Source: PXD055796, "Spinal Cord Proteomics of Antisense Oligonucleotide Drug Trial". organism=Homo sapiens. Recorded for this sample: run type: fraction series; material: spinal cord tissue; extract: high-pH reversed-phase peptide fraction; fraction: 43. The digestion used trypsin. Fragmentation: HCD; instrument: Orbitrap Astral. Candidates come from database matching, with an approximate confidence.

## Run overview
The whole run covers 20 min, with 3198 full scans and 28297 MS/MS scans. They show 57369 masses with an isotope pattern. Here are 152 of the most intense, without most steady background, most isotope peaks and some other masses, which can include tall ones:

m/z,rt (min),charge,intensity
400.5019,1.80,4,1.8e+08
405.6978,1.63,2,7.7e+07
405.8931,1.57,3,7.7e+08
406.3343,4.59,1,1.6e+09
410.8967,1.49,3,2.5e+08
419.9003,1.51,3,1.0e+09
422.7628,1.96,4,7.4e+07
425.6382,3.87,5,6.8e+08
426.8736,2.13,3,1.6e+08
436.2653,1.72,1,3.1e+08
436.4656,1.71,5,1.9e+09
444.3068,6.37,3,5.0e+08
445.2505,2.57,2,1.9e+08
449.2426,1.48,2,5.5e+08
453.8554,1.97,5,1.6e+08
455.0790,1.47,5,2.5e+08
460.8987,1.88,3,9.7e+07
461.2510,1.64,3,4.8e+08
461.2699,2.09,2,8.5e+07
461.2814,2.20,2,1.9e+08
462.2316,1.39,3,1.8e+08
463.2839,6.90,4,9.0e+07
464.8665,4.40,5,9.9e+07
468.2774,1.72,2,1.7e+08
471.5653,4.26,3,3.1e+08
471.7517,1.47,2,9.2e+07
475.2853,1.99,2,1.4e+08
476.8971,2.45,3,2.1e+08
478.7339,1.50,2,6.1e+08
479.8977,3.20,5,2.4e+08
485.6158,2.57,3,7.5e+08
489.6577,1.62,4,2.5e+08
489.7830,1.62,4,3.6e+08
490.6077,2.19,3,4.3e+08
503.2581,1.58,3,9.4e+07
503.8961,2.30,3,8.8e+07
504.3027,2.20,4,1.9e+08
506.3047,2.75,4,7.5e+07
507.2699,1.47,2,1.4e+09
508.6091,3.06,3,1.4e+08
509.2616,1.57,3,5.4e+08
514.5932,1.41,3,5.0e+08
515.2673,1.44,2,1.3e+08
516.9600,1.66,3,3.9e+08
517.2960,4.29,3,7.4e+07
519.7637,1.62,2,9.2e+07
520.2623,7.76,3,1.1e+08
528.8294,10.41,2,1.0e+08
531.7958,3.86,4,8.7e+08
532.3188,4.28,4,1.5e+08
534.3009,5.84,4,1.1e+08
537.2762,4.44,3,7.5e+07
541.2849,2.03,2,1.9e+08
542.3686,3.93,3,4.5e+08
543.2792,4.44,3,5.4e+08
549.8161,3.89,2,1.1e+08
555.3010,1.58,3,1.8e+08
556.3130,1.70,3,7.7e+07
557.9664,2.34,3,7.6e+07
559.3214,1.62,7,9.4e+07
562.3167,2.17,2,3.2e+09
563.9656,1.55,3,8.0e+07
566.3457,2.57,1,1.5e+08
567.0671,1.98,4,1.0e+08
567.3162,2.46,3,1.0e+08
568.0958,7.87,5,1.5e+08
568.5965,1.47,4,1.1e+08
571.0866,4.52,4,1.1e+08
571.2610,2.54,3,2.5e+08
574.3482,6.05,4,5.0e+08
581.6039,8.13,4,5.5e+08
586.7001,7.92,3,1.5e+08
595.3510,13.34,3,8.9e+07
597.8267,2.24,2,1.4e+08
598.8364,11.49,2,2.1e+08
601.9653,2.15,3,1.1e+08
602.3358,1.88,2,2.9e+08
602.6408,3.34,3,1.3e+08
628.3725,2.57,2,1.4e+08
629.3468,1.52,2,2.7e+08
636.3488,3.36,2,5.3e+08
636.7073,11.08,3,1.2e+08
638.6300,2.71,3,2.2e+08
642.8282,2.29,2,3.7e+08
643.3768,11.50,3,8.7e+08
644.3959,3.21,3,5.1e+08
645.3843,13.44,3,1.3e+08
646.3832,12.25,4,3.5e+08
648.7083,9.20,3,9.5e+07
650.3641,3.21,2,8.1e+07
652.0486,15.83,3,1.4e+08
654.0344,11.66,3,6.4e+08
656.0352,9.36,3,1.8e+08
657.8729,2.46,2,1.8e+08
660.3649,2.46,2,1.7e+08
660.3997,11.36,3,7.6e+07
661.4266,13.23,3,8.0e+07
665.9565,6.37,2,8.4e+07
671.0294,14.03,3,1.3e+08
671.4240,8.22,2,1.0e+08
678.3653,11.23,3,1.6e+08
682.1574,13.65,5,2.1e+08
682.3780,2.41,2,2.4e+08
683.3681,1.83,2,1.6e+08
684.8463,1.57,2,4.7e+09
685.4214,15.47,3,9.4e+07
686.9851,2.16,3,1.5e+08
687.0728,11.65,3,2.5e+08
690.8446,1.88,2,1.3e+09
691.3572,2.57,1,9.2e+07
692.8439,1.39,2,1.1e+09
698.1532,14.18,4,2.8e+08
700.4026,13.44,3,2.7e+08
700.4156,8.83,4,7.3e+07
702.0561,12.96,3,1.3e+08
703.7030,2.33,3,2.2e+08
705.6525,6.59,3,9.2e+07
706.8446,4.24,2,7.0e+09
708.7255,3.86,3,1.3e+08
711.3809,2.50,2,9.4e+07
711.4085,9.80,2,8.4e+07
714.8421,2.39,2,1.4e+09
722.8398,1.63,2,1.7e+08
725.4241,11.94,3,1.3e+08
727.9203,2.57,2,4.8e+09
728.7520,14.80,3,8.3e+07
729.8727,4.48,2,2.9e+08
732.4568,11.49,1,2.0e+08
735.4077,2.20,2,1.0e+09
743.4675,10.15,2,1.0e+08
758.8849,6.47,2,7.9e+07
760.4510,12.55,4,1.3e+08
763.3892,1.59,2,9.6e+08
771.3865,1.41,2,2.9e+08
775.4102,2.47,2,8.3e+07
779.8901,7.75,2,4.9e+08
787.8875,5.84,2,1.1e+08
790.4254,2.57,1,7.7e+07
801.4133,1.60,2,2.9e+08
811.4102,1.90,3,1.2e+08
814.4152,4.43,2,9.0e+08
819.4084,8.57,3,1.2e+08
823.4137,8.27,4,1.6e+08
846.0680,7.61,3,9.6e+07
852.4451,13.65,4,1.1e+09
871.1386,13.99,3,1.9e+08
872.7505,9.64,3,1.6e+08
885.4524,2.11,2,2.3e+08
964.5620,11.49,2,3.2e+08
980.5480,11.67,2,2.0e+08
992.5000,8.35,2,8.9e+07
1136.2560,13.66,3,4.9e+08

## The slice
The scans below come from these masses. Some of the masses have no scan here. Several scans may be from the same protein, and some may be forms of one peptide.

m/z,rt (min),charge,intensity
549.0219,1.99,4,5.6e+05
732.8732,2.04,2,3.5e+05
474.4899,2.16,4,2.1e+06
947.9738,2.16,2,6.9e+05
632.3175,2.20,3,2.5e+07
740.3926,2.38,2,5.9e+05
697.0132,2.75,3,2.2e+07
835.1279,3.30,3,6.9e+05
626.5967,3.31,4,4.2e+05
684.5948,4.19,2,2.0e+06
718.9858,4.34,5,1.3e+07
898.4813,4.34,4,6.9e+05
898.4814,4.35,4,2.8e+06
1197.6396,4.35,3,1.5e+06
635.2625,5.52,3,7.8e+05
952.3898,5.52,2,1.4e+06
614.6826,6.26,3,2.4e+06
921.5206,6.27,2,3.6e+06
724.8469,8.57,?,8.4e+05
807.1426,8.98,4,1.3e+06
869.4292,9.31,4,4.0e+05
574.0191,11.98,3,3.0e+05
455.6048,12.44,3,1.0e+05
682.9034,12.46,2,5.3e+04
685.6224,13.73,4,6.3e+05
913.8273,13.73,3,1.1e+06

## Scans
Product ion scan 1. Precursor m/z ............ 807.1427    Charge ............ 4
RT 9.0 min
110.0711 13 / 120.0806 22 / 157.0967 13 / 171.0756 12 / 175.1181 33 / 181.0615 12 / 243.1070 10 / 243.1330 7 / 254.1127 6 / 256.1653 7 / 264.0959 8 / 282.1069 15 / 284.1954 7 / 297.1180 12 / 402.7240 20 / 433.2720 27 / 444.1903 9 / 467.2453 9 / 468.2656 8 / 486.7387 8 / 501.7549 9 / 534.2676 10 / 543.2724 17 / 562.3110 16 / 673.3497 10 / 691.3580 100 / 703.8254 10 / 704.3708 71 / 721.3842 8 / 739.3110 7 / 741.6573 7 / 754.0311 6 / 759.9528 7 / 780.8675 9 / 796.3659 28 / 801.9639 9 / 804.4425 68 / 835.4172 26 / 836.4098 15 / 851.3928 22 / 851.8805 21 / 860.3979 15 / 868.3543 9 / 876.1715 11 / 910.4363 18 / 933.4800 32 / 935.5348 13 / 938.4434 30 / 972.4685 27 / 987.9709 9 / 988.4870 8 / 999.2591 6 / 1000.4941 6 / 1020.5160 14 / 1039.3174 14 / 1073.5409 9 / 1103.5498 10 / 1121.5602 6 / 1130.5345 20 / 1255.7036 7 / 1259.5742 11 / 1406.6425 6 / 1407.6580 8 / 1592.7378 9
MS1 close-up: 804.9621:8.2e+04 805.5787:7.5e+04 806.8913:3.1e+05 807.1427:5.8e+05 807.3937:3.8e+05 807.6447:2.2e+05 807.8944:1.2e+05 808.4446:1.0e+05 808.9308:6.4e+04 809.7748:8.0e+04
Rank 1: (tmtpro)-QEELESTEVGVQGGAFEGTHMGPFVER as its M+1 isotope - near certain
Source protein: EH domain-containing protein 2 (EHD2, Q9NZN4)
Peak labels:
imm H 110.0711
imm F 120.0806
internal VG 157.0967
y1 175.1181
internal QGG 243.1070
internal EL 243.1330
internal VGV 256.1653
b1 433.2720
y8^2+ 486.7387
b2 562.3110
b3-18 673.3497
b3 691.3580
y12^2+ 703.8254
y6 704.3708
y15^2+ 796.3659
b4 804.4425
y7 835.4172
y16-18^2+ 851.3928
y16-17^2+ 851.8805
y16^2+ 860.3979
b5 933.4800
y18^2+ 938.4434
y8 972.4685
y19^2+ 987.9709
b6 1020.5160
b7-18 1103.5498
b7 1121.5602
y10 1130.5345
y11 1259.5742
y12 1406.6425
y12 isotope 1407.6580

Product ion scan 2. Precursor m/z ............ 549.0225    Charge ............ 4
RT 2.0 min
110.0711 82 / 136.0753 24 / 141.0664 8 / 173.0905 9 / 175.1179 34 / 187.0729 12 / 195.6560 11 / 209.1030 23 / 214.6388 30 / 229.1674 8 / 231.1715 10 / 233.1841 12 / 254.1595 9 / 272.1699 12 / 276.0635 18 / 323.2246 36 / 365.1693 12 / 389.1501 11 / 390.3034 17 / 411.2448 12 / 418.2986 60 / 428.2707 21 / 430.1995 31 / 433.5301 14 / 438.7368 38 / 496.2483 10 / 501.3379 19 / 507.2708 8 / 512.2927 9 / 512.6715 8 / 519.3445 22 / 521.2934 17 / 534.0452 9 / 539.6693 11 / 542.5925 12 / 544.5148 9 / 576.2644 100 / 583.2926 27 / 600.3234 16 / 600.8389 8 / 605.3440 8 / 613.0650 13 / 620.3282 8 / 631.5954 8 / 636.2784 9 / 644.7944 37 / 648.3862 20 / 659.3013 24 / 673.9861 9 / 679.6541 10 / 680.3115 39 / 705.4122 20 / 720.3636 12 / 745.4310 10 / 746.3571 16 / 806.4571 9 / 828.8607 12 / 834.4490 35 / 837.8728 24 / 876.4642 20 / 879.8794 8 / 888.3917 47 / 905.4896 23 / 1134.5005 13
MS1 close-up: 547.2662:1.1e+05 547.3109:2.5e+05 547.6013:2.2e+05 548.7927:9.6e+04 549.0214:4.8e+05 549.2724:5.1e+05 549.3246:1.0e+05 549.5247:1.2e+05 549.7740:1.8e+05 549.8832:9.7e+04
Rank 1: (tmtpro)-ITEGEAHC(cam)DIYGDRPR - near certain
Source protein: GATOR1 complex protein DEPDC5 (DEPDC5, O75140)
Peak labels:
imm H 110.0711
imm Y 136.0753
y1 175.1179
internal AH 209.1030
y3^2+ 214.6388
y2-18 254.1595
y2 272.1699
internal C(cam)D 276.0635
internal C(cam)DI 389.1501
a1 390.3034
y3-17 411.2448
b1 418.2986
y3 428.2707
y10^3+ 430.1995
y7^2+ 438.7368
y8^2+ 496.2483
b2-18 501.3379
b2 519.3445
precursor-18^4+ 544.5148
y9^2+ 576.2644
y5-17 583.2926
y5 600.3234
y10-17^2+ 636.2784
y10^2+ 644.7944
b3 648.3862
b9^2+ 659.3013
y11^2+ 680.3115
b4 705.4122
y6-17 746.3571
a5 806.4571
y14-18^2+ 828.8607
b5 834.4490
y14^2+ 837.8728
y7 876.4642
y15-17^2+ 879.8794
y15^2+ 888.3917
b6 905.4896
y9-17 1134.5005

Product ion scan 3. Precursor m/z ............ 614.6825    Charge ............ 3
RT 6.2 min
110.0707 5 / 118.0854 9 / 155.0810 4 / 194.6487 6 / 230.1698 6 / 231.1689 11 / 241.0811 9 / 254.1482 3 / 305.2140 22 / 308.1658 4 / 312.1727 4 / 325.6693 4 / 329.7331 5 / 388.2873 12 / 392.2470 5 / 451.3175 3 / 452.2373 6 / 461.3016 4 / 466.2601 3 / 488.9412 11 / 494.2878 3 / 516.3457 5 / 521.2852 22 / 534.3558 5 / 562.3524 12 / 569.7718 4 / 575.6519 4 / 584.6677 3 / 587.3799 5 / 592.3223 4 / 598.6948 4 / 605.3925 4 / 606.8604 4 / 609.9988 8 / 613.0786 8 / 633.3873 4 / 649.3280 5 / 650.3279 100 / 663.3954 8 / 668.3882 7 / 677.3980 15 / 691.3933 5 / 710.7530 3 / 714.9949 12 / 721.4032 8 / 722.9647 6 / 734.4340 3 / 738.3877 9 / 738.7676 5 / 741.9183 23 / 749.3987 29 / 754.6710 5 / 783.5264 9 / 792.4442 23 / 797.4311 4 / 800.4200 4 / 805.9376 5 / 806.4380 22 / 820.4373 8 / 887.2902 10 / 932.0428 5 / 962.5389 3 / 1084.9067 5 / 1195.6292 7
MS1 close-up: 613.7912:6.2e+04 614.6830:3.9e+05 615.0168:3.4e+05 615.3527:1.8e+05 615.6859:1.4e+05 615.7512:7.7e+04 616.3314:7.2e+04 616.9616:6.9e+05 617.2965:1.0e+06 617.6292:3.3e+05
Rank 1: (tmtpro)-SEEVATK(tmtpro)EELV - near certain
Source protein: Neurofilament medium polypeptide (NEFM, P07197)
Peak labels:
y1 118.0854
y2 231.1689
whole tag 305.2140
b1 392.2470
internal TK(tmtpro)-18 516.3457
b2 521.2852
internal TK(tmtpro) 534.3558
internal K(tmtpro)E 562.3524
internal ATK(tmtpro)-18 587.3799
internal ATK(tmtpro) 605.3925
b3 650.3279
internal TK(tmtpro)E 663.3954
b7-18^2+ 668.3882
b7^2+ 677.3980
internal K(tmtpro)EE 691.3933
a4 721.4032
internal ATK(tmtpro)E 734.4340
b8^2+ 741.9183
b4 749.3987
a5 792.4442
b9-18^2+ 797.4311
b9^2+ 806.4380
b5 820.4373

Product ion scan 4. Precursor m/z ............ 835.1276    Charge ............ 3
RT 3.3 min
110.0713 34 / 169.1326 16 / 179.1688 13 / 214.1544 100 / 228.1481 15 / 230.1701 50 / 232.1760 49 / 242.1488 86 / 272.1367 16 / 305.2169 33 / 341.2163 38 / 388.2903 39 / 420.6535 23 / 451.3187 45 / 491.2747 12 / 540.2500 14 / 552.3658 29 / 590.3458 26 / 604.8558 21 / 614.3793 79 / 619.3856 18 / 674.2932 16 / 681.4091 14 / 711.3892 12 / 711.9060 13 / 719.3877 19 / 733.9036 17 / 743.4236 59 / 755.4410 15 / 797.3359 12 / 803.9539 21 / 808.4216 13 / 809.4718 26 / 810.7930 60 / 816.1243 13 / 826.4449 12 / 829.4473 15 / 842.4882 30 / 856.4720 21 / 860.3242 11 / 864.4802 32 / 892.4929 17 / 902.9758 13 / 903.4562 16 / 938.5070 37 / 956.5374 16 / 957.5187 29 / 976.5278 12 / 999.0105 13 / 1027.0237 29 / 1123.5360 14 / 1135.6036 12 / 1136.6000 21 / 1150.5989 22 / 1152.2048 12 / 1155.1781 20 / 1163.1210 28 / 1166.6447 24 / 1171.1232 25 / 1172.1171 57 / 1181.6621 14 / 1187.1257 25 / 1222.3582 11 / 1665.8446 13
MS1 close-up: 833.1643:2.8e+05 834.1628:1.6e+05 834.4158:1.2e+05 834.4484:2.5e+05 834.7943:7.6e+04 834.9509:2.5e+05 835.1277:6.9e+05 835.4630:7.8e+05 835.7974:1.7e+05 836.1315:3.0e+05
Rank 1: (tmtpro)-GEVEGK(tmtpro)EEVEQETK(tmtpro) - near certain
Source protein: Neurofilament medium polypeptide (NEFM, P07197)
Peak labels:
y1 451.3187
b2 491.2747
y2 552.3658
b3 590.3458
b6^2+ 604.8558
y3 681.4091
b4 719.3877
b8^2+ 733.9036
y4 809.4718
precursor-17^3+ 829.4473
y9^2+ 864.4802
b11-18^2+ 902.9758
b11-17^2+ 903.4562
y5 938.5070
y11^2+ 957.5187
b12^2+ 976.5278
b13^2+ 1027.0237
y7 1166.6447

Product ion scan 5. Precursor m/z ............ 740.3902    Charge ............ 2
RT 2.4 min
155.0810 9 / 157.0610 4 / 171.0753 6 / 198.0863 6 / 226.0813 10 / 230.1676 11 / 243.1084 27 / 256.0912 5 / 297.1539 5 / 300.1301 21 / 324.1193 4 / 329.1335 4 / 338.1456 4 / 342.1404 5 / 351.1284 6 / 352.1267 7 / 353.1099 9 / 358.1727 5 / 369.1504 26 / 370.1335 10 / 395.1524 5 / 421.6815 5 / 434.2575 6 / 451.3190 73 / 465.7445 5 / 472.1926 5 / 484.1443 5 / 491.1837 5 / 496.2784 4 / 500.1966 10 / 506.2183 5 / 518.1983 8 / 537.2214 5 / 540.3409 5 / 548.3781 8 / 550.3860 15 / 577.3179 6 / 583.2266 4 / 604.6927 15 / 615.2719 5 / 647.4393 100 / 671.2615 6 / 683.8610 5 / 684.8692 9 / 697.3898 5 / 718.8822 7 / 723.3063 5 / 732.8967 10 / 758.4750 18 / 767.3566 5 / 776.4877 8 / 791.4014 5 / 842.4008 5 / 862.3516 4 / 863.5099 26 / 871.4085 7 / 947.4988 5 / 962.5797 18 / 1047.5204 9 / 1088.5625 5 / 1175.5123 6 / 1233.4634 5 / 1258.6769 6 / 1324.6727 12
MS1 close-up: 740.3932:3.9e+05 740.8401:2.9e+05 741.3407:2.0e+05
Rank 1: NQGSMVSEPVK(tmtpro) - near certain
Source protein: Microtubule-associated protein 6 (MAP6, Q96JE9)
Peak labels:
b2-17 226.0813
b2 243.1084
b3 300.1301
b4-18 369.1504
b4-17 370.1335
y1 451.3190
b5-18 500.1966
b5 518.1983
y2 550.3860
y3 647.4393
y4-18 758.4750
y4 776.4877
y5 863.5099
y6 962.5797

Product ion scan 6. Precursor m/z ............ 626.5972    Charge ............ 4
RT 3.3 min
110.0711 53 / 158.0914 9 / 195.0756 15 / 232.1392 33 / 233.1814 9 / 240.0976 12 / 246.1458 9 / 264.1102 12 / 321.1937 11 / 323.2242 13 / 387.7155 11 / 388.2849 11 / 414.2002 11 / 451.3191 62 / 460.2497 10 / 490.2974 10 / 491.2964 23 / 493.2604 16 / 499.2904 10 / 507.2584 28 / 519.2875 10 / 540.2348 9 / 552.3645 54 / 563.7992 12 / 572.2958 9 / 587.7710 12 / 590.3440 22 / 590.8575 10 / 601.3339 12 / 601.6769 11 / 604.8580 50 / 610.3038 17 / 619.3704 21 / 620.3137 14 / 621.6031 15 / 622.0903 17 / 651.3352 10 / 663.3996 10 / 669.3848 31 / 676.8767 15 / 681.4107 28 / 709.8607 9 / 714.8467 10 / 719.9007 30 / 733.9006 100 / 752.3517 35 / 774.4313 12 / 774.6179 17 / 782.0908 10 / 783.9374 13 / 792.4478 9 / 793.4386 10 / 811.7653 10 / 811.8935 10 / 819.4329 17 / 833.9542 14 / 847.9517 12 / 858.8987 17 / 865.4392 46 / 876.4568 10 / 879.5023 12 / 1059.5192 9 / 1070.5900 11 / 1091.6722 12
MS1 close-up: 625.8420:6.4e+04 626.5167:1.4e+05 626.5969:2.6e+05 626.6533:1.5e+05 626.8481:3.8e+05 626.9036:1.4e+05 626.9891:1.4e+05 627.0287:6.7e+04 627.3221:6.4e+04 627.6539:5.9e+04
Same neutral mass as scan 4, at another charge and at about the same time. Shared peaks include that scan's b3, b6^2+, b8^2+, y1, y2 and y3.
Rank 1: (tmtpro)-GEVEGK(tmtpro)EEVEQETK(tmtpro) - near certain
Source protein: Neurofilament medium polypeptide (NEFM, P07197)
Peak labels:
y1 451.3191
y6^2+ 519.2875
y2 552.3645
b3 590.3440
b6^2+ 604.8580
internal EGK(tmtpro) 619.3704
precursor-18^4+ 622.0903
y3-18 663.3996
b7^2+ 669.3848
y3 681.4107
b8^2+ 733.9006
b9-18^2+ 774.4313
y4-17 792.4478
b10^2+ 847.9517

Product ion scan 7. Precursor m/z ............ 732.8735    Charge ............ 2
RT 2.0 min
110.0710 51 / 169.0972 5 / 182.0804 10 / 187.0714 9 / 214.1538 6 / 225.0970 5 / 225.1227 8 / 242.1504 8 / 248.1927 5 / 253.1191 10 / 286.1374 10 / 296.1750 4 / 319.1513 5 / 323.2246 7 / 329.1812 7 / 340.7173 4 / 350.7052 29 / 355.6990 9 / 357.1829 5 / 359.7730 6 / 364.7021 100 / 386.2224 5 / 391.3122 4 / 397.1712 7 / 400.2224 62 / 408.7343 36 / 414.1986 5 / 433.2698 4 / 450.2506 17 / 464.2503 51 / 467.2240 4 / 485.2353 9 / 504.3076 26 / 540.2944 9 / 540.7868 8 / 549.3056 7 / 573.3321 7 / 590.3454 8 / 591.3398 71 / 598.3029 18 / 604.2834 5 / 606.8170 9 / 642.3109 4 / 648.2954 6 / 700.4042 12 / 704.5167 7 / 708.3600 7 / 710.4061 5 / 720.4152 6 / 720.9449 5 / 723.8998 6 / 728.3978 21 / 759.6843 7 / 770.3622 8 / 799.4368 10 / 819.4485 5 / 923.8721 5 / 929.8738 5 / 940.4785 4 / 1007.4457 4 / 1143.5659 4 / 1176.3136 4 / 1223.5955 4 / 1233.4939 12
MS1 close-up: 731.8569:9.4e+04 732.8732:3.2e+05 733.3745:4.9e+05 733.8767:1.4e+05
Rank 1: (tmtpro)-QASHAQLGDAY - near certain
Source protein: Neurofilament medium polypeptide (NEFM, P07197)
Peak labels:
imm H 110.0710
y1 182.0804
internal DA 187.0714
internal QL-28 214.1538
internal SH 225.0970
internal QL 242.1504
y2 253.1191
internal LGD 286.1374
b5^2+ 400.2224
internal QLGD 414.1986
b1 433.2698
b6^2+ 464.2503
b2 504.3076
b8-18^2+ 540.2944
b8-17^2+ 540.7868
b8^2+ 549.3056
b3-18 573.3321
b3 591.3398
b9-17^2+ 598.3029
b9^2+ 606.8170
y6-18 648.2954
a4 700.4042
b4 728.3978
b5 799.4368

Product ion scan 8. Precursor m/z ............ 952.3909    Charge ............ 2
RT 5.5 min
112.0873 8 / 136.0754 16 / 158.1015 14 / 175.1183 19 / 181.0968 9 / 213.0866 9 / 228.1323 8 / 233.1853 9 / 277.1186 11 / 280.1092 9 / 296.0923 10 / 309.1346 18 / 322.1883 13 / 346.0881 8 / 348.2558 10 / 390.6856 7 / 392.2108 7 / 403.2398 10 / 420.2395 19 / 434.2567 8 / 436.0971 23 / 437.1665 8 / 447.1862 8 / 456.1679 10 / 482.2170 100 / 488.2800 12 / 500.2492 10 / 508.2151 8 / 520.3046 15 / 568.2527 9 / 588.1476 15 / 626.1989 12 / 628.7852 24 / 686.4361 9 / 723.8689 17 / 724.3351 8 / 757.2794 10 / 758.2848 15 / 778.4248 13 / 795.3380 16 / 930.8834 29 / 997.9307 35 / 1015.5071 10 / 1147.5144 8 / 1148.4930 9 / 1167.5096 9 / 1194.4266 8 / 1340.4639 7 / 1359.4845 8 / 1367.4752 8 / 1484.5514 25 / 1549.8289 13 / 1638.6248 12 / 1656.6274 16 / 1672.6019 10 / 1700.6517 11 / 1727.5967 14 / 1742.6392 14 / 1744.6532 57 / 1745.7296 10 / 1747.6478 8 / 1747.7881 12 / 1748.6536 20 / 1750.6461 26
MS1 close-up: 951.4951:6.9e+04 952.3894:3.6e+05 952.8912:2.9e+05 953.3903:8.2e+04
Rank 1: (tmtpro)-DQYC(cam)FEC(cam)DC(cam)FR - very likely
Source protein: Histone-lysine N-methyltransferase SMYD3 (SMYD3, Q9H7B4)
Peak labels:
imm R-17 112.0873
imm Y 136.0754
y1 175.1183
y2 322.1883
b1 420.2395
internal C(cam)DC(cam) 436.0971
y3 482.2170
a2 520.3046
y5 757.2794
b6 1147.5144
y10 1484.5514

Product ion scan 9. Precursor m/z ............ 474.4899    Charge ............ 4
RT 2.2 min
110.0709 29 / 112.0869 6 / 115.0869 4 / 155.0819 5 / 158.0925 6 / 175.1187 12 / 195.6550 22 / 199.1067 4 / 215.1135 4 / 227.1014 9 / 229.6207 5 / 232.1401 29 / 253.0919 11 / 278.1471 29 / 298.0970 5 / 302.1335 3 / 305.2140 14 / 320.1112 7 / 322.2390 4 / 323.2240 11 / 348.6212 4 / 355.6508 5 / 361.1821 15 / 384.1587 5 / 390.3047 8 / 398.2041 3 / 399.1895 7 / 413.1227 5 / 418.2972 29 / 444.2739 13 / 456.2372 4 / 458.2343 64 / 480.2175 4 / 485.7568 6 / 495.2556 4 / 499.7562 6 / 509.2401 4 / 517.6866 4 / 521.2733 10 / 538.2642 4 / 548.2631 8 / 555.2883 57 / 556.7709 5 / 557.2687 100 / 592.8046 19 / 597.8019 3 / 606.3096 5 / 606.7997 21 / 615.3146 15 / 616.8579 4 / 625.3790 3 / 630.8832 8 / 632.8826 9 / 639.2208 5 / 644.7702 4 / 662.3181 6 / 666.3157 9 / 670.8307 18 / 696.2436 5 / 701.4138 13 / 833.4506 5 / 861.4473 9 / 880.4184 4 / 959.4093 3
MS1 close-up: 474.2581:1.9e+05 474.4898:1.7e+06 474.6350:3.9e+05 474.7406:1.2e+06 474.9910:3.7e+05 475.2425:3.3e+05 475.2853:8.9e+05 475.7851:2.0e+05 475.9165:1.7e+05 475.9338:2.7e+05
Rank 1: (tmtpro)-IGPEC(cam)HDVQPPEGR - near certain
Source protein: Pleckstrin homology domain-containing family B member 1 (PLEKHB1, Q9UF11)
Peak labels:
imm H 110.0709
imm R-17 112.0869
internal GP 155.0819
y1-17 158.0925
y1 175.1187
internal PE-28 199.1067
y2-17 215.1135
internal PE 227.1014
y4^2+ 229.6207
y2 232.1401
internal HD 253.0919
y5^2+ 278.1471
internal C(cam)H 298.0970
whole tag 305.2140
y3 361.1821
a1 390.3047
internal C(cam)HD 413.1227
b1 418.2972
y4 458.2343
internal HDVQ 480.2175
b6^2+ 499.7562
y9-17^2+ 509.2401
y5-17 538.2642
b7-18^2+ 548.2631
y5 555.2883
b7^2+ 557.2687
b8-18^2+ 597.8019
b8^2+ 606.7997
internal PEC(cam)HD 639.2208
b9-17^2+ 662.3181
y6-17 666.3157
b9^2+ 670.8307
b4 701.4138
a5 833.4506
b5 861.4473
y8-17 880.4184

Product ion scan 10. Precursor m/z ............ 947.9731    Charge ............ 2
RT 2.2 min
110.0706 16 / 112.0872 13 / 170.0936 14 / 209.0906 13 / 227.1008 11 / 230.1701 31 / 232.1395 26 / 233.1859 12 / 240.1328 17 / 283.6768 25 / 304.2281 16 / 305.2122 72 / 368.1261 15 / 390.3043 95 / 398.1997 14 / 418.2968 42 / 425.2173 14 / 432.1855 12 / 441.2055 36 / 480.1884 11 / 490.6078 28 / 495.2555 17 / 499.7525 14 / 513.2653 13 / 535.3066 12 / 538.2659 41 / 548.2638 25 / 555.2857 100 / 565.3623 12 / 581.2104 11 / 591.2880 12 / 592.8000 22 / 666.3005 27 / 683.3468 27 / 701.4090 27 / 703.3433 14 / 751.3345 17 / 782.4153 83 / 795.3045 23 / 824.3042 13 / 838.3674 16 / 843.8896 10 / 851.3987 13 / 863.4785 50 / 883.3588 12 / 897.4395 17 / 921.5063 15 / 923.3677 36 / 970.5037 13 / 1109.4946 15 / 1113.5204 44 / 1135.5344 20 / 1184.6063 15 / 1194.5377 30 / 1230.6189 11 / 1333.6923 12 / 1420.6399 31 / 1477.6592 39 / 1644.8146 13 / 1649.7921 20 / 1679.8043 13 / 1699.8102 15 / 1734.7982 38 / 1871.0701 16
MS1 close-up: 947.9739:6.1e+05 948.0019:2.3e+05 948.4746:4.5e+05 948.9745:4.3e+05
Same neutral mass as scan 9, at another charge and at about the same time. Shared peaks include that scan's b1, b4, y2 and y5.
Rank 1: (tmtpro)-IGPEC(cam)HDVQPPEGR - near certain
Source protein: Pleckstrin homology domain-containing family B member 1 (PLEKHB1, Q9UF11)
Peak labels:
imm H 110.0706
imm R-17 112.0872
internal PE-18 209.0906
internal PE 227.1008
y2 232.1395
whole tag 305.2122
a1 390.3043
b1 418.2968
y4-17 441.2055
y5-17 538.2659
b7-18^2+ 548.2638
y5 555.2857
y6 683.3468
b4 701.4090
y7 782.4153
y8 897.4395
b7 1113.5204
y10 1194.5377
y12 1420.6399
y13 1477.6592

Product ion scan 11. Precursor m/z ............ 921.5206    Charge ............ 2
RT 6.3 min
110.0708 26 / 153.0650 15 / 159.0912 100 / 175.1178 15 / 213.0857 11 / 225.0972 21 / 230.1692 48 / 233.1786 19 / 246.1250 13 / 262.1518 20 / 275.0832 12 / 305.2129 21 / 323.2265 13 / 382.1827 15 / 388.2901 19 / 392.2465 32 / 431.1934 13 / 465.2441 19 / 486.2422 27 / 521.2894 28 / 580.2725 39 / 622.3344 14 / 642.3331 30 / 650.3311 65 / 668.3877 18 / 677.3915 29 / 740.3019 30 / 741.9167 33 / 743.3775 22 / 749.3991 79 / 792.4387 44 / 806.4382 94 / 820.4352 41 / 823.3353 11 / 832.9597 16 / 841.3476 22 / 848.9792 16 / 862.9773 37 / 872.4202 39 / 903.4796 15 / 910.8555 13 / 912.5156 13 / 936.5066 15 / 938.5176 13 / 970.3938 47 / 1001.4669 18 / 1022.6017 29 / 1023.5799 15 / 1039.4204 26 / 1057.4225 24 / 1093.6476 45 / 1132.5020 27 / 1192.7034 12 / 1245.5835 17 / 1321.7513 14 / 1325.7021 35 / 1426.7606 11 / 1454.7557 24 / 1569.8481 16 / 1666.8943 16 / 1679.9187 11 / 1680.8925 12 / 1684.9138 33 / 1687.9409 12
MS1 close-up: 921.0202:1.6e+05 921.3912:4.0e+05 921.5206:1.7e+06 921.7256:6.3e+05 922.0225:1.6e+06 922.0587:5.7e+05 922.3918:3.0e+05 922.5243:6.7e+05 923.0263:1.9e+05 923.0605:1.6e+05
The same neutral mass as scan 3, at another charge and at about the same time. Recurring here: scan 3's b1, b2, b3, b4, b5, b7^2+, b8^2+ and b9^2+.
Rank 1: (tmtpro)-SEEVATK(tmtpro)EELV - near certain
Source protein: Neurofilament medium polypeptide (NEFM, P07197)
Peak labels:
whole tag 305.2129
b1 392.2465
b2 521.2894
a3 622.3344
b3 650.3311
b7-18^2+ 668.3877
b7^2+ 677.3915
b8^2+ 741.9167
b4 749.3991
a5 792.4387
b9^2+ 806.4382
b5 820.4352
b10^2+ 862.9773
b6-18 903.4796
precursor-18^2+ 912.5156
y6 1022.6017
y7 1093.6476
y8 1192.7034
y9 1321.7513

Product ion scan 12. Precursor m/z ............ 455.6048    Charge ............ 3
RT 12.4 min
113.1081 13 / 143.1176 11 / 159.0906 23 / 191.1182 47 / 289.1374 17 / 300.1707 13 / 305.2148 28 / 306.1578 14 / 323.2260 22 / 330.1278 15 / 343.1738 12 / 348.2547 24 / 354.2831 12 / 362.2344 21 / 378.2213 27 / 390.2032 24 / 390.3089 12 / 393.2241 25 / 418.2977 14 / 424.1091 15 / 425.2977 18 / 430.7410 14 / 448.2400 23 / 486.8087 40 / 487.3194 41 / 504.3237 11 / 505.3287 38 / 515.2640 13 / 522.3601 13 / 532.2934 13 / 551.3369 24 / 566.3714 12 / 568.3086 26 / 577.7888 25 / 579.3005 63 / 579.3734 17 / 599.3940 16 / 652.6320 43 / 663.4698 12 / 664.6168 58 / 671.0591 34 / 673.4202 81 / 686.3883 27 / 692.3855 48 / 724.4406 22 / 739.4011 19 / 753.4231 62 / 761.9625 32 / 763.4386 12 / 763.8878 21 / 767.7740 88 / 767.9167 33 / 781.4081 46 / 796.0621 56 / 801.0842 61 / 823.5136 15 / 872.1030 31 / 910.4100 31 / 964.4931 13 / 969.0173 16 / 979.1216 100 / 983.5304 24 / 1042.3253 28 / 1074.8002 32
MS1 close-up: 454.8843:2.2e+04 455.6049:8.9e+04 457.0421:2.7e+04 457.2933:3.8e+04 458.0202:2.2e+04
Rank 1: (tmtpro)-LSPALWFAR - near certain
Source protein: Sphingosine 1-phosphate receptor 5 (S1PR5, Q9H228)
Peak labels:
imm W 159.0906
whole tag 305.2148
y3 393.2241
b1 418.2977
y7^2+ 430.7410
b2-18 487.3194
b2 505.3287
y4 579.3005
b4 673.4202
y5 692.3855

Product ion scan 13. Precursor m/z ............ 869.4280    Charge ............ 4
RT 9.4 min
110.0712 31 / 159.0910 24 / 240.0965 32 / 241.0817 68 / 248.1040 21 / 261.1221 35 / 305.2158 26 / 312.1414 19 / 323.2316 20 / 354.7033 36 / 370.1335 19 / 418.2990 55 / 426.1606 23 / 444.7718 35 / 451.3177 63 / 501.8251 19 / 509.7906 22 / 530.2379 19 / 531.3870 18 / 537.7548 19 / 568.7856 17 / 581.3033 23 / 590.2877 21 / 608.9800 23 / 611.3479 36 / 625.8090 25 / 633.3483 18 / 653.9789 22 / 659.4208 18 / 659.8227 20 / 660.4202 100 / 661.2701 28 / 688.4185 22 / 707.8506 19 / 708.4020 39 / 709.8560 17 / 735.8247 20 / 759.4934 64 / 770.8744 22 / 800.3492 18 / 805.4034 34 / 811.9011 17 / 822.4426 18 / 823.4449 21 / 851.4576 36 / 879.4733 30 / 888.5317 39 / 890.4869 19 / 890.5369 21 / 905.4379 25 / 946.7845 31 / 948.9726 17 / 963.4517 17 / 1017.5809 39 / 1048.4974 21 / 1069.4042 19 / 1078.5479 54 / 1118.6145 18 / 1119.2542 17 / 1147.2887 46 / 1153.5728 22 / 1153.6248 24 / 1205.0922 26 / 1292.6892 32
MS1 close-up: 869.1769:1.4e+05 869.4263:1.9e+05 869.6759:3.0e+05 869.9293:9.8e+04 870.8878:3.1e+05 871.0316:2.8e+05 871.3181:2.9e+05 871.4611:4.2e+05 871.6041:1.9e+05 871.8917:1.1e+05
Rank 1: (tmtpro)-IIEVEEEQEDPYLN(deam)DRC(cam)RGGGPC(cam)K(tmtpro) as its M+2 isotope - toss-up or (tmtpro)-IIEVEEEQ(deam)EDPYLNDRC(cam)RGGGPC(cam)K(tmtpro) as its M+2 isotope - long shot or (tmtpro)-IIEVEEEQEDPYLNDRC(cam)RGGGPC(cam)K(tmtpro) as its M+3 isotope - long shot
Source protein: Fibulin-1 (FBLN1, P23142)
Peak labels (first sequence):
whole tag 305.2158
y3^2+ 354.7033
b1 418.2990
y1 451.3177
b2 531.3870
y2 611.3479
b3 660.4202
y3 708.4020
b4 759.4934
y5 822.4426
y5 isotope 823.4449
y6 879.4733
b5 888.5317
b6 1017.5809

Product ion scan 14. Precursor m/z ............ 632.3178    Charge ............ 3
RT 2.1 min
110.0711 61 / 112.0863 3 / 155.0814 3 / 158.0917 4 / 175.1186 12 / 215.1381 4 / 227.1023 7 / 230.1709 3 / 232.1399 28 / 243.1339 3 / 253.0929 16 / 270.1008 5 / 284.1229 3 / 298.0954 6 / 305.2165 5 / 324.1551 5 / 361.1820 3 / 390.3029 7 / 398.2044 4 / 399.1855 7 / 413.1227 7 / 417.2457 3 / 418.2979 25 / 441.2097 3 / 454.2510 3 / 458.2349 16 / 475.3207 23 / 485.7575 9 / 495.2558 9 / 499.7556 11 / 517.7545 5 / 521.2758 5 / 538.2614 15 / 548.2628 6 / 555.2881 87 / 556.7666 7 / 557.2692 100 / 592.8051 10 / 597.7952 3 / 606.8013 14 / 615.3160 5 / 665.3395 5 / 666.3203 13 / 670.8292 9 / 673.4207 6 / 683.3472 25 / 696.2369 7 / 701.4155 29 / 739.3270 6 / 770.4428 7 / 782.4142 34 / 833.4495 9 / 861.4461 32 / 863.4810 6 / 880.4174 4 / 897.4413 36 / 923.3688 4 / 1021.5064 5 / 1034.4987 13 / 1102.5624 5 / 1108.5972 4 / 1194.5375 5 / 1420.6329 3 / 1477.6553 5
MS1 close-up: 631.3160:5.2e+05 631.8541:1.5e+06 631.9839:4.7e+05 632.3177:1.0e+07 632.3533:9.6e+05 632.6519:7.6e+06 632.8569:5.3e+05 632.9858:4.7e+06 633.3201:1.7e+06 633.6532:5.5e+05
The same neutral mass as scan 10, at another charge and at about the same time. The peaks in common include that scan's y2, y5, y6, y7, y8, y10, y12 and y13.
Rank 1: (tmtpro)-IGPEC(cam)HDVQPPEGR - near certain
Source protein: Pleckstrin homology domain-containing family B member 1 (PLEKHB1, Q9UF11)
Peak labels:
imm H 110.0711
imm R-17 112.0863
internal GP 155.0814
y1-17 158.0917
y1 175.1186
internal PE 227.1023
y2 232.1399
internal HD 253.0929
internal C(cam)H-28 270.1008
internal GPE 284.1229
internal C(cam)H 298.0954
whole tag 305.2165
internal PPE 324.1551
y3 361.1820
a1 390.3029
internal C(cam)HD 413.1227
b1 418.2979
y4-17 441.2097
y4 458.2349
b2 475.3207
b6^2+ 499.7556
y9^2+ 517.7545
y5-17 538.2614
b7-18^2+ 548.2628
y5 555.2881
b7^2+ 557.2692
b8-18^2+ 597.7952
b8^2+ 606.8013
y6-18 665.3395
y6-17 666.3203
b9^2+ 670.8292
a4 673.4207
y6 683.3472
b4 701.4155
y13^2+ 739.3270
y7 782.4142
a5 833.4495
b5 861.4461
y8-17 880.4174
y8 897.4413
y9 1034.4987
y10 1194.5375
y12 1420.6329
y13 1477.6553

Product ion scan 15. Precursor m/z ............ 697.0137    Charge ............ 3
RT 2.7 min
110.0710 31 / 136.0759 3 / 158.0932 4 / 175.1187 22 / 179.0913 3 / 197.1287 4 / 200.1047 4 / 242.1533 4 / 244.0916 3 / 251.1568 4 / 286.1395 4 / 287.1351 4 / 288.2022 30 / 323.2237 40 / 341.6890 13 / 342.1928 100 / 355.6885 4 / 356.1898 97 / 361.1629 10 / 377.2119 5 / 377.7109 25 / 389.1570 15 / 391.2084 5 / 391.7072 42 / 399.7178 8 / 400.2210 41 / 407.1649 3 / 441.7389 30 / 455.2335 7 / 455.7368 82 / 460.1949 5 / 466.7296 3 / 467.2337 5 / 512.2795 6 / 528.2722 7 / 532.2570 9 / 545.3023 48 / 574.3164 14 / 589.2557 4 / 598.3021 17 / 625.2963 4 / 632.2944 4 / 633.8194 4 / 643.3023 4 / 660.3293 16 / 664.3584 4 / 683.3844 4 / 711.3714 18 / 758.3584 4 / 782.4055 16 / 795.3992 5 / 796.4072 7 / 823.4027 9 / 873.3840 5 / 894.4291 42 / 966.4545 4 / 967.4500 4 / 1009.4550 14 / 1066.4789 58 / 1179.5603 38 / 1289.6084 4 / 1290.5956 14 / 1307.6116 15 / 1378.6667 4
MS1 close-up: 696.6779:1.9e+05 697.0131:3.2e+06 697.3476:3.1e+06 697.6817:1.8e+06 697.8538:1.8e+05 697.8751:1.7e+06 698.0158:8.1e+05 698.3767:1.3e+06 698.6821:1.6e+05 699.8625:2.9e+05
Rank 1: (tmtpro)-Q(-nh3)ASHAQLGDAYDQEIR - likely
Source protein: Neurofilament medium polypeptide (NEFM, P07197), if the peptide is right
Peak labels:
imm H 110.0710
imm Y 136.0759
y1-17 158.0932
y1 175.1187
internal DQ 244.0916
internal LGD 286.1395
y2 288.2022
b4^2+ 356.1898
b5^2+ 391.7072
y3-17 400.2210
b6^2+ 455.7368
b7^2+ 512.2795
y4-17 528.2722
y4 545.3023
b3 574.3164
b9^2+ 598.3021
b10^2+ 633.8194
y5-17 643.3023
y5 660.3293
b4 711.3714
y13^2+ 758.3584
b5 782.4055
y7 894.4291
y8 1009.4550
y9 1066.4789
y10 1179.5603
y11-18 1289.6084
y11-17 1290.5956
y11 1307.6116
y12 1378.6667

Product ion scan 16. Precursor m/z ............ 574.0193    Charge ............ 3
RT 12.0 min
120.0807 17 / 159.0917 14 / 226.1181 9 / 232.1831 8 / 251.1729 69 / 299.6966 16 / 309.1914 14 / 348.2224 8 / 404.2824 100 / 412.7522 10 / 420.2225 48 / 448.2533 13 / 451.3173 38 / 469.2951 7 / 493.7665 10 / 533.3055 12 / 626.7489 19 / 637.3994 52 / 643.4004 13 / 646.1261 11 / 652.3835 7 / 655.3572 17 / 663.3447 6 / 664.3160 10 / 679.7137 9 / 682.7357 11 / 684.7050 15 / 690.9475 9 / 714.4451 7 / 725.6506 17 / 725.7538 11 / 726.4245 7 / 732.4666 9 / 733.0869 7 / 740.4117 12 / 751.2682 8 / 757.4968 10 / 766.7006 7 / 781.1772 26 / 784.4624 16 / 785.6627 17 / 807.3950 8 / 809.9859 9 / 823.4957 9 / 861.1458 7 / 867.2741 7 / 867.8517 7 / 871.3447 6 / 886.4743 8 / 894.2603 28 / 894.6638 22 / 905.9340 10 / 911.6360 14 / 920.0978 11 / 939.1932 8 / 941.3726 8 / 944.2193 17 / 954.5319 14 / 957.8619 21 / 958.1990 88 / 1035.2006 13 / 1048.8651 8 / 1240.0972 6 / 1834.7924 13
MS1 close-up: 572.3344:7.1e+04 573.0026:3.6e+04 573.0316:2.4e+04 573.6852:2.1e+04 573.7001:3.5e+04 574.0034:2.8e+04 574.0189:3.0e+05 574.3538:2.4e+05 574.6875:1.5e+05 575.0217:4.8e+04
Rank 1: (tmtpro)-VPPPQIFWK(tmtpro) - near certain
Source protein: Palladin (PALLD, Q8WX93)
Peak labels:
imm F 120.0807
imm W 159.0917
b1 404.2824
internal PPPQ 420.2225
y1 451.3173
internal PPPQI 533.3055
y2 637.3994
y3 784.4624
b5 823.4957

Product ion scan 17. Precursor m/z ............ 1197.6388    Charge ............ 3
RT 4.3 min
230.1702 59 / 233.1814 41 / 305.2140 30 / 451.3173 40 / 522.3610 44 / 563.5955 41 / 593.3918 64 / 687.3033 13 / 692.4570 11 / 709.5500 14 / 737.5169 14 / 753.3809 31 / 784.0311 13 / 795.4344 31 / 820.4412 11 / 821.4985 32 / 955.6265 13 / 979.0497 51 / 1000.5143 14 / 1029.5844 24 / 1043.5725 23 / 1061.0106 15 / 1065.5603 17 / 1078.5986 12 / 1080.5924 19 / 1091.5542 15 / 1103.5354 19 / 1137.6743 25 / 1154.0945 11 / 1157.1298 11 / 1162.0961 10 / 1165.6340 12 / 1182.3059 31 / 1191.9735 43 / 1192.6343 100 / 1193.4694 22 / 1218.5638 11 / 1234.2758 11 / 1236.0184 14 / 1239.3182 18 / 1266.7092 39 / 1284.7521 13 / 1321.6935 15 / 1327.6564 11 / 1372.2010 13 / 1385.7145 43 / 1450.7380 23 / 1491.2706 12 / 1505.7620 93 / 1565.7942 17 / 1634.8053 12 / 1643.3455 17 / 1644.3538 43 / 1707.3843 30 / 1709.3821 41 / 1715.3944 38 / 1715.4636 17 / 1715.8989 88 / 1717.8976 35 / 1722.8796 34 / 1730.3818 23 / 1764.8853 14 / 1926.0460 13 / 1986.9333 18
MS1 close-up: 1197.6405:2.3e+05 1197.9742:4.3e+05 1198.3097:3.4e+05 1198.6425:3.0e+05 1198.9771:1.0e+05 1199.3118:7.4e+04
Rank 1: (tmtpro)-K(tmtpro)EAAEEK(tmtpro)EEEPEAEEEEVAAK(tmtpro) - near certain
Source protein: Neurofilament medium polypeptide (NEFM, P07197)
Peak labels:
whole tag 305.2140
y1 451.3173
y2 522.3610
y3 593.3918
y4 692.4570
b1 737.5169
y11^2+ 753.3809
y5 821.4985
b9^2+ 979.0497
b10^2+ 1043.5725
b5 1137.6743
y15-18^2+ 1154.0945
precursor-17^3+ 1191.9735
b6 1266.7092
y18^2+ 1327.6564
b16^2+ 1385.7145
y11 1505.7620
y12 1634.8053

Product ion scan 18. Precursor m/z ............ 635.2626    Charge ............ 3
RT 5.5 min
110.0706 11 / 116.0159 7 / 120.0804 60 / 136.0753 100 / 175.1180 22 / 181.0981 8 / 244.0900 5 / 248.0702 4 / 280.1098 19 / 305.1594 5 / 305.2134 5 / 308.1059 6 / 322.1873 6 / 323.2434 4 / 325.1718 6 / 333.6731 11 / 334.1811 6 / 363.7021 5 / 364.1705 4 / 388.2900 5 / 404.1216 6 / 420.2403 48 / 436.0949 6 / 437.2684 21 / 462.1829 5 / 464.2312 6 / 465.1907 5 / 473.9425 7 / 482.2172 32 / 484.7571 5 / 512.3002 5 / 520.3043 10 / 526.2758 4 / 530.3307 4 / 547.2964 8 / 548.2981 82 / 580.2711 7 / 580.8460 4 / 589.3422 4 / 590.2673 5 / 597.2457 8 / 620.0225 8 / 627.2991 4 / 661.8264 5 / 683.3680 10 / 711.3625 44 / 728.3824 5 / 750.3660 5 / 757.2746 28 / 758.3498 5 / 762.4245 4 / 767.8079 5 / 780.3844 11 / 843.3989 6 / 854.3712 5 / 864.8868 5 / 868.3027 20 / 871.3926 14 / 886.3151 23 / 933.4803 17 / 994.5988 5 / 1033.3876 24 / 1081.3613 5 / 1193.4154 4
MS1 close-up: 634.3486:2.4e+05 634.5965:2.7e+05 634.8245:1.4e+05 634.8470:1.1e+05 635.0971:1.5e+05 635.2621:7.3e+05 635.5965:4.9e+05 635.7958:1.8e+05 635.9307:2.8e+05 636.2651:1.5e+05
Same neutral mass as scan 8, in a different charge state and at about the same time. Shared peaks include that scan's b1, y1, y2, y3 and y5.
Rank 1: (tmtpro)-DQYC(cam)FEC(cam)DC(cam)FR - near certain
Source protein: Histone-lysine N-methyltransferase SMYD3 (SMYD3, Q9H7B4)
Peak labels:
imm F 120.0804
imm Y 136.0753
y1 175.1180
internal C(cam)F-28 280.1098
y2-17 305.1594
whole tag 305.2134
internal C(cam)F 308.1059
y2 322.1873
b1 420.2403
internal C(cam)DC(cam) 436.0949
y3-17 465.1907
y3 482.2172
a2 520.3043
b2 548.2981
y4 597.2457
a3 683.3680
b3 711.3625
y5 757.2746
a4 843.3989
b4-17 854.3712
y6-18 868.3027
b4 871.3926
y6 886.3151
y7 1033.3876
y8 1193.4154

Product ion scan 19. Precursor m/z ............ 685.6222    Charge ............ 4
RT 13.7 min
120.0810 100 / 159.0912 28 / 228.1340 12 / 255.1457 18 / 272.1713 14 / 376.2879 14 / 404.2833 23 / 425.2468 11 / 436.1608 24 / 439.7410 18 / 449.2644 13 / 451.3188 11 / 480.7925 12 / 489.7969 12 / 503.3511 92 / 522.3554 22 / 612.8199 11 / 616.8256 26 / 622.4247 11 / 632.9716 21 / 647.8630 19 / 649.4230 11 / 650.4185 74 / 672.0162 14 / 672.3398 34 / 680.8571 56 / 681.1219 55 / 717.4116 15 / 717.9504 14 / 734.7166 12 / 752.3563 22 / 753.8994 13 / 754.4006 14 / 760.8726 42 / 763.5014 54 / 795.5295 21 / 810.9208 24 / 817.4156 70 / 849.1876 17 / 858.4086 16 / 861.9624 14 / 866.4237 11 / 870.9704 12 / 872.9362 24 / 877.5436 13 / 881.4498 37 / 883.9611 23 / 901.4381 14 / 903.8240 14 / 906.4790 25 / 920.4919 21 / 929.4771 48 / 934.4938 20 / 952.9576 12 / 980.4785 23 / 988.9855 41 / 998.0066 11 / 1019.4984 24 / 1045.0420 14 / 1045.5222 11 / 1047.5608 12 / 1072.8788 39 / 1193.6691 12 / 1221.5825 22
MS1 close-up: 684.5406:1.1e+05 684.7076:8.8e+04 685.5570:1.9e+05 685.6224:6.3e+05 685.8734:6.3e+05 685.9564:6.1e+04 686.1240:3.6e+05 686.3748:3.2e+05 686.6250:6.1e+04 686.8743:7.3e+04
Rank 1: (tmtpro)-VVFLNTQLC(cam)QFRPDAFGGLPR - near certain
Source protein: Carboxypeptidase N subunit 2 (CPN2, P22792)
Peak labels:
imm F 120.0810
internal LN 228.1340
y2-17 255.1457
y2 272.1713
a1 376.2879
b1 404.2833
y4-17 425.2468
internal C(cam)QF 436.1608
b2 503.3511
y11^2+ 616.8256
a3 622.4247
b3 650.4185
y12-17^2+ 672.3398
y12^2+ 680.8571
precursor-18^4+ 681.1219
y7 717.4116
y13-17^2+ 752.3563
y13^2+ 760.8726
b4 763.5014
y14^2+ 817.4156
y15-17^2+ 872.9362
b5 877.5436
y15^2+ 881.4498
y9 929.4771
y17-17^2+ 980.4785
y17^2+ 988.9855
y18^2+ 1045.5222
b15^2+ 1047.5608

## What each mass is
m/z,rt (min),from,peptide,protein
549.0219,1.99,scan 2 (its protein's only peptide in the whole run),(tmtpro)-ITEGEAHC(cam)DIYGDRPR,DEPDC5 (rests on one peptide)
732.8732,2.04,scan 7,(tmtpro)-QASHAQLGDAY,NEFM
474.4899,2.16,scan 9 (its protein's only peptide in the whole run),(tmtpro)-IGPEC(cam)HDVQPPEGR,PLEKHB1 (rests on one peptide)
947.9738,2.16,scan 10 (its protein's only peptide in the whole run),(tmtpro)-IGPEC(cam)HDVQPPEGR,PLEKHB1 (rests on one peptide)
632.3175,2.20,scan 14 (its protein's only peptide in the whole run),(tmtpro)-IGPEC(cam)HDVQPPEGR,PLEKHB1 (rests on one peptide)
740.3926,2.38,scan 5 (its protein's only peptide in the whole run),NQGSMVSEPVK(tmtpro),MAP6 (rests on one peptide)
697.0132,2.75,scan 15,(tmtpro)-Q(-nh3)ASHAQLGDAYDQEIR (uncertain),"NEFM, if the peptide is right"
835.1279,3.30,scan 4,(tmtpro)-GEVEGK(tmtpro)EEVEQETK(tmtpro),NEFM
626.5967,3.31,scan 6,(tmtpro)-GEVEGK(tmtpro)EEVEQETK(tmtpro),NEFM
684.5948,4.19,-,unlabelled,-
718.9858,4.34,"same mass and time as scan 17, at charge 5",(tmtpro)-K(tmtpro)EAAEEK(tmtpro)EEEPEAEEEEVAAK(tmtpro),NEFM
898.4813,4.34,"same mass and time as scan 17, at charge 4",(tmtpro)-K(tmtpro)EAAEEK(tmtpro)EEEPEAEEEEVAAK(tmtpro),NEFM
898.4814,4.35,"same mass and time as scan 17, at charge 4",(tmtpro)-K(tmtpro)EAAEEK(tmtpro)EEEPEAEEEEVAAK(tmtpro),NEFM
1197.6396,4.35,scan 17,(tmtpro)-K(tmtpro)EAAEEK(tmtpro)EEEPEAEEEEVAAK(tmtpro),NEFM
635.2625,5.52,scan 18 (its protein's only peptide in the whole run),(tmtpro)-DQYC(cam)FEC(cam)DC(cam)FR,SMYD3 (rests on one peptide)
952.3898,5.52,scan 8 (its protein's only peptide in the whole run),(tmtpro)-DQYC(cam)FEC(cam)DC(cam)FR,SMYD3 (rests on one peptide)
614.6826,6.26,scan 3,(tmtpro)-SEEVATK(tmtpro)EELV,NEFM
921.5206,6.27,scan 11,(tmtpro)-SEEVATK(tmtpro)EELV,NEFM
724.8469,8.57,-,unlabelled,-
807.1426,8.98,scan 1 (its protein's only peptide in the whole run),(tmtpro)-QEELESTEVGVQGGAFEGTHMGPFVER as its M+1 isotope,EHD2 (rests on one peptide)
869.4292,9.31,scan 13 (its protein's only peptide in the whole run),(tmtpro)-IIEVEEEQEDPYLN(deam)DRC(cam)RGGGPC(cam)K(tmtpro) as its M+2 isotope (uncertain),FBLN1 (rests on one peptide)
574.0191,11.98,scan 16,(tmtpro)-VPPPQIFWK(tmtpro),PALLD
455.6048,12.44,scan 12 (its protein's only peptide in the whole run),(tmtpro)-LSPALWFAR,S1PR5 (rests on one peptide)
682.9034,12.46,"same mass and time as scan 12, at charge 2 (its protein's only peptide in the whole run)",(tmtpro)-LSPALWFAR,S1PR5 (rests on one peptide)
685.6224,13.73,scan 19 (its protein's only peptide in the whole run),(tmtpro)-VVFLNTQLC(cam)QFRPDAFGGLPR,CPN2 (rests on one peptide)
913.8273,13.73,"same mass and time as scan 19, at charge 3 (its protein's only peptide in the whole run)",(tmtpro)-VVFLNTQLC(cam)QFRPDAFGGLPR,CPN2 (rests on one peptide)

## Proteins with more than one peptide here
- Scans 3, 4, 6, 7, 11 and 17: 4 peptides of Neurofilament medium polypeptide (NEFM, P07197). These scans cover residues 140-150, 489-509, 592-602 and 804-817 of its 916 residues. Scan 15 may belong here too.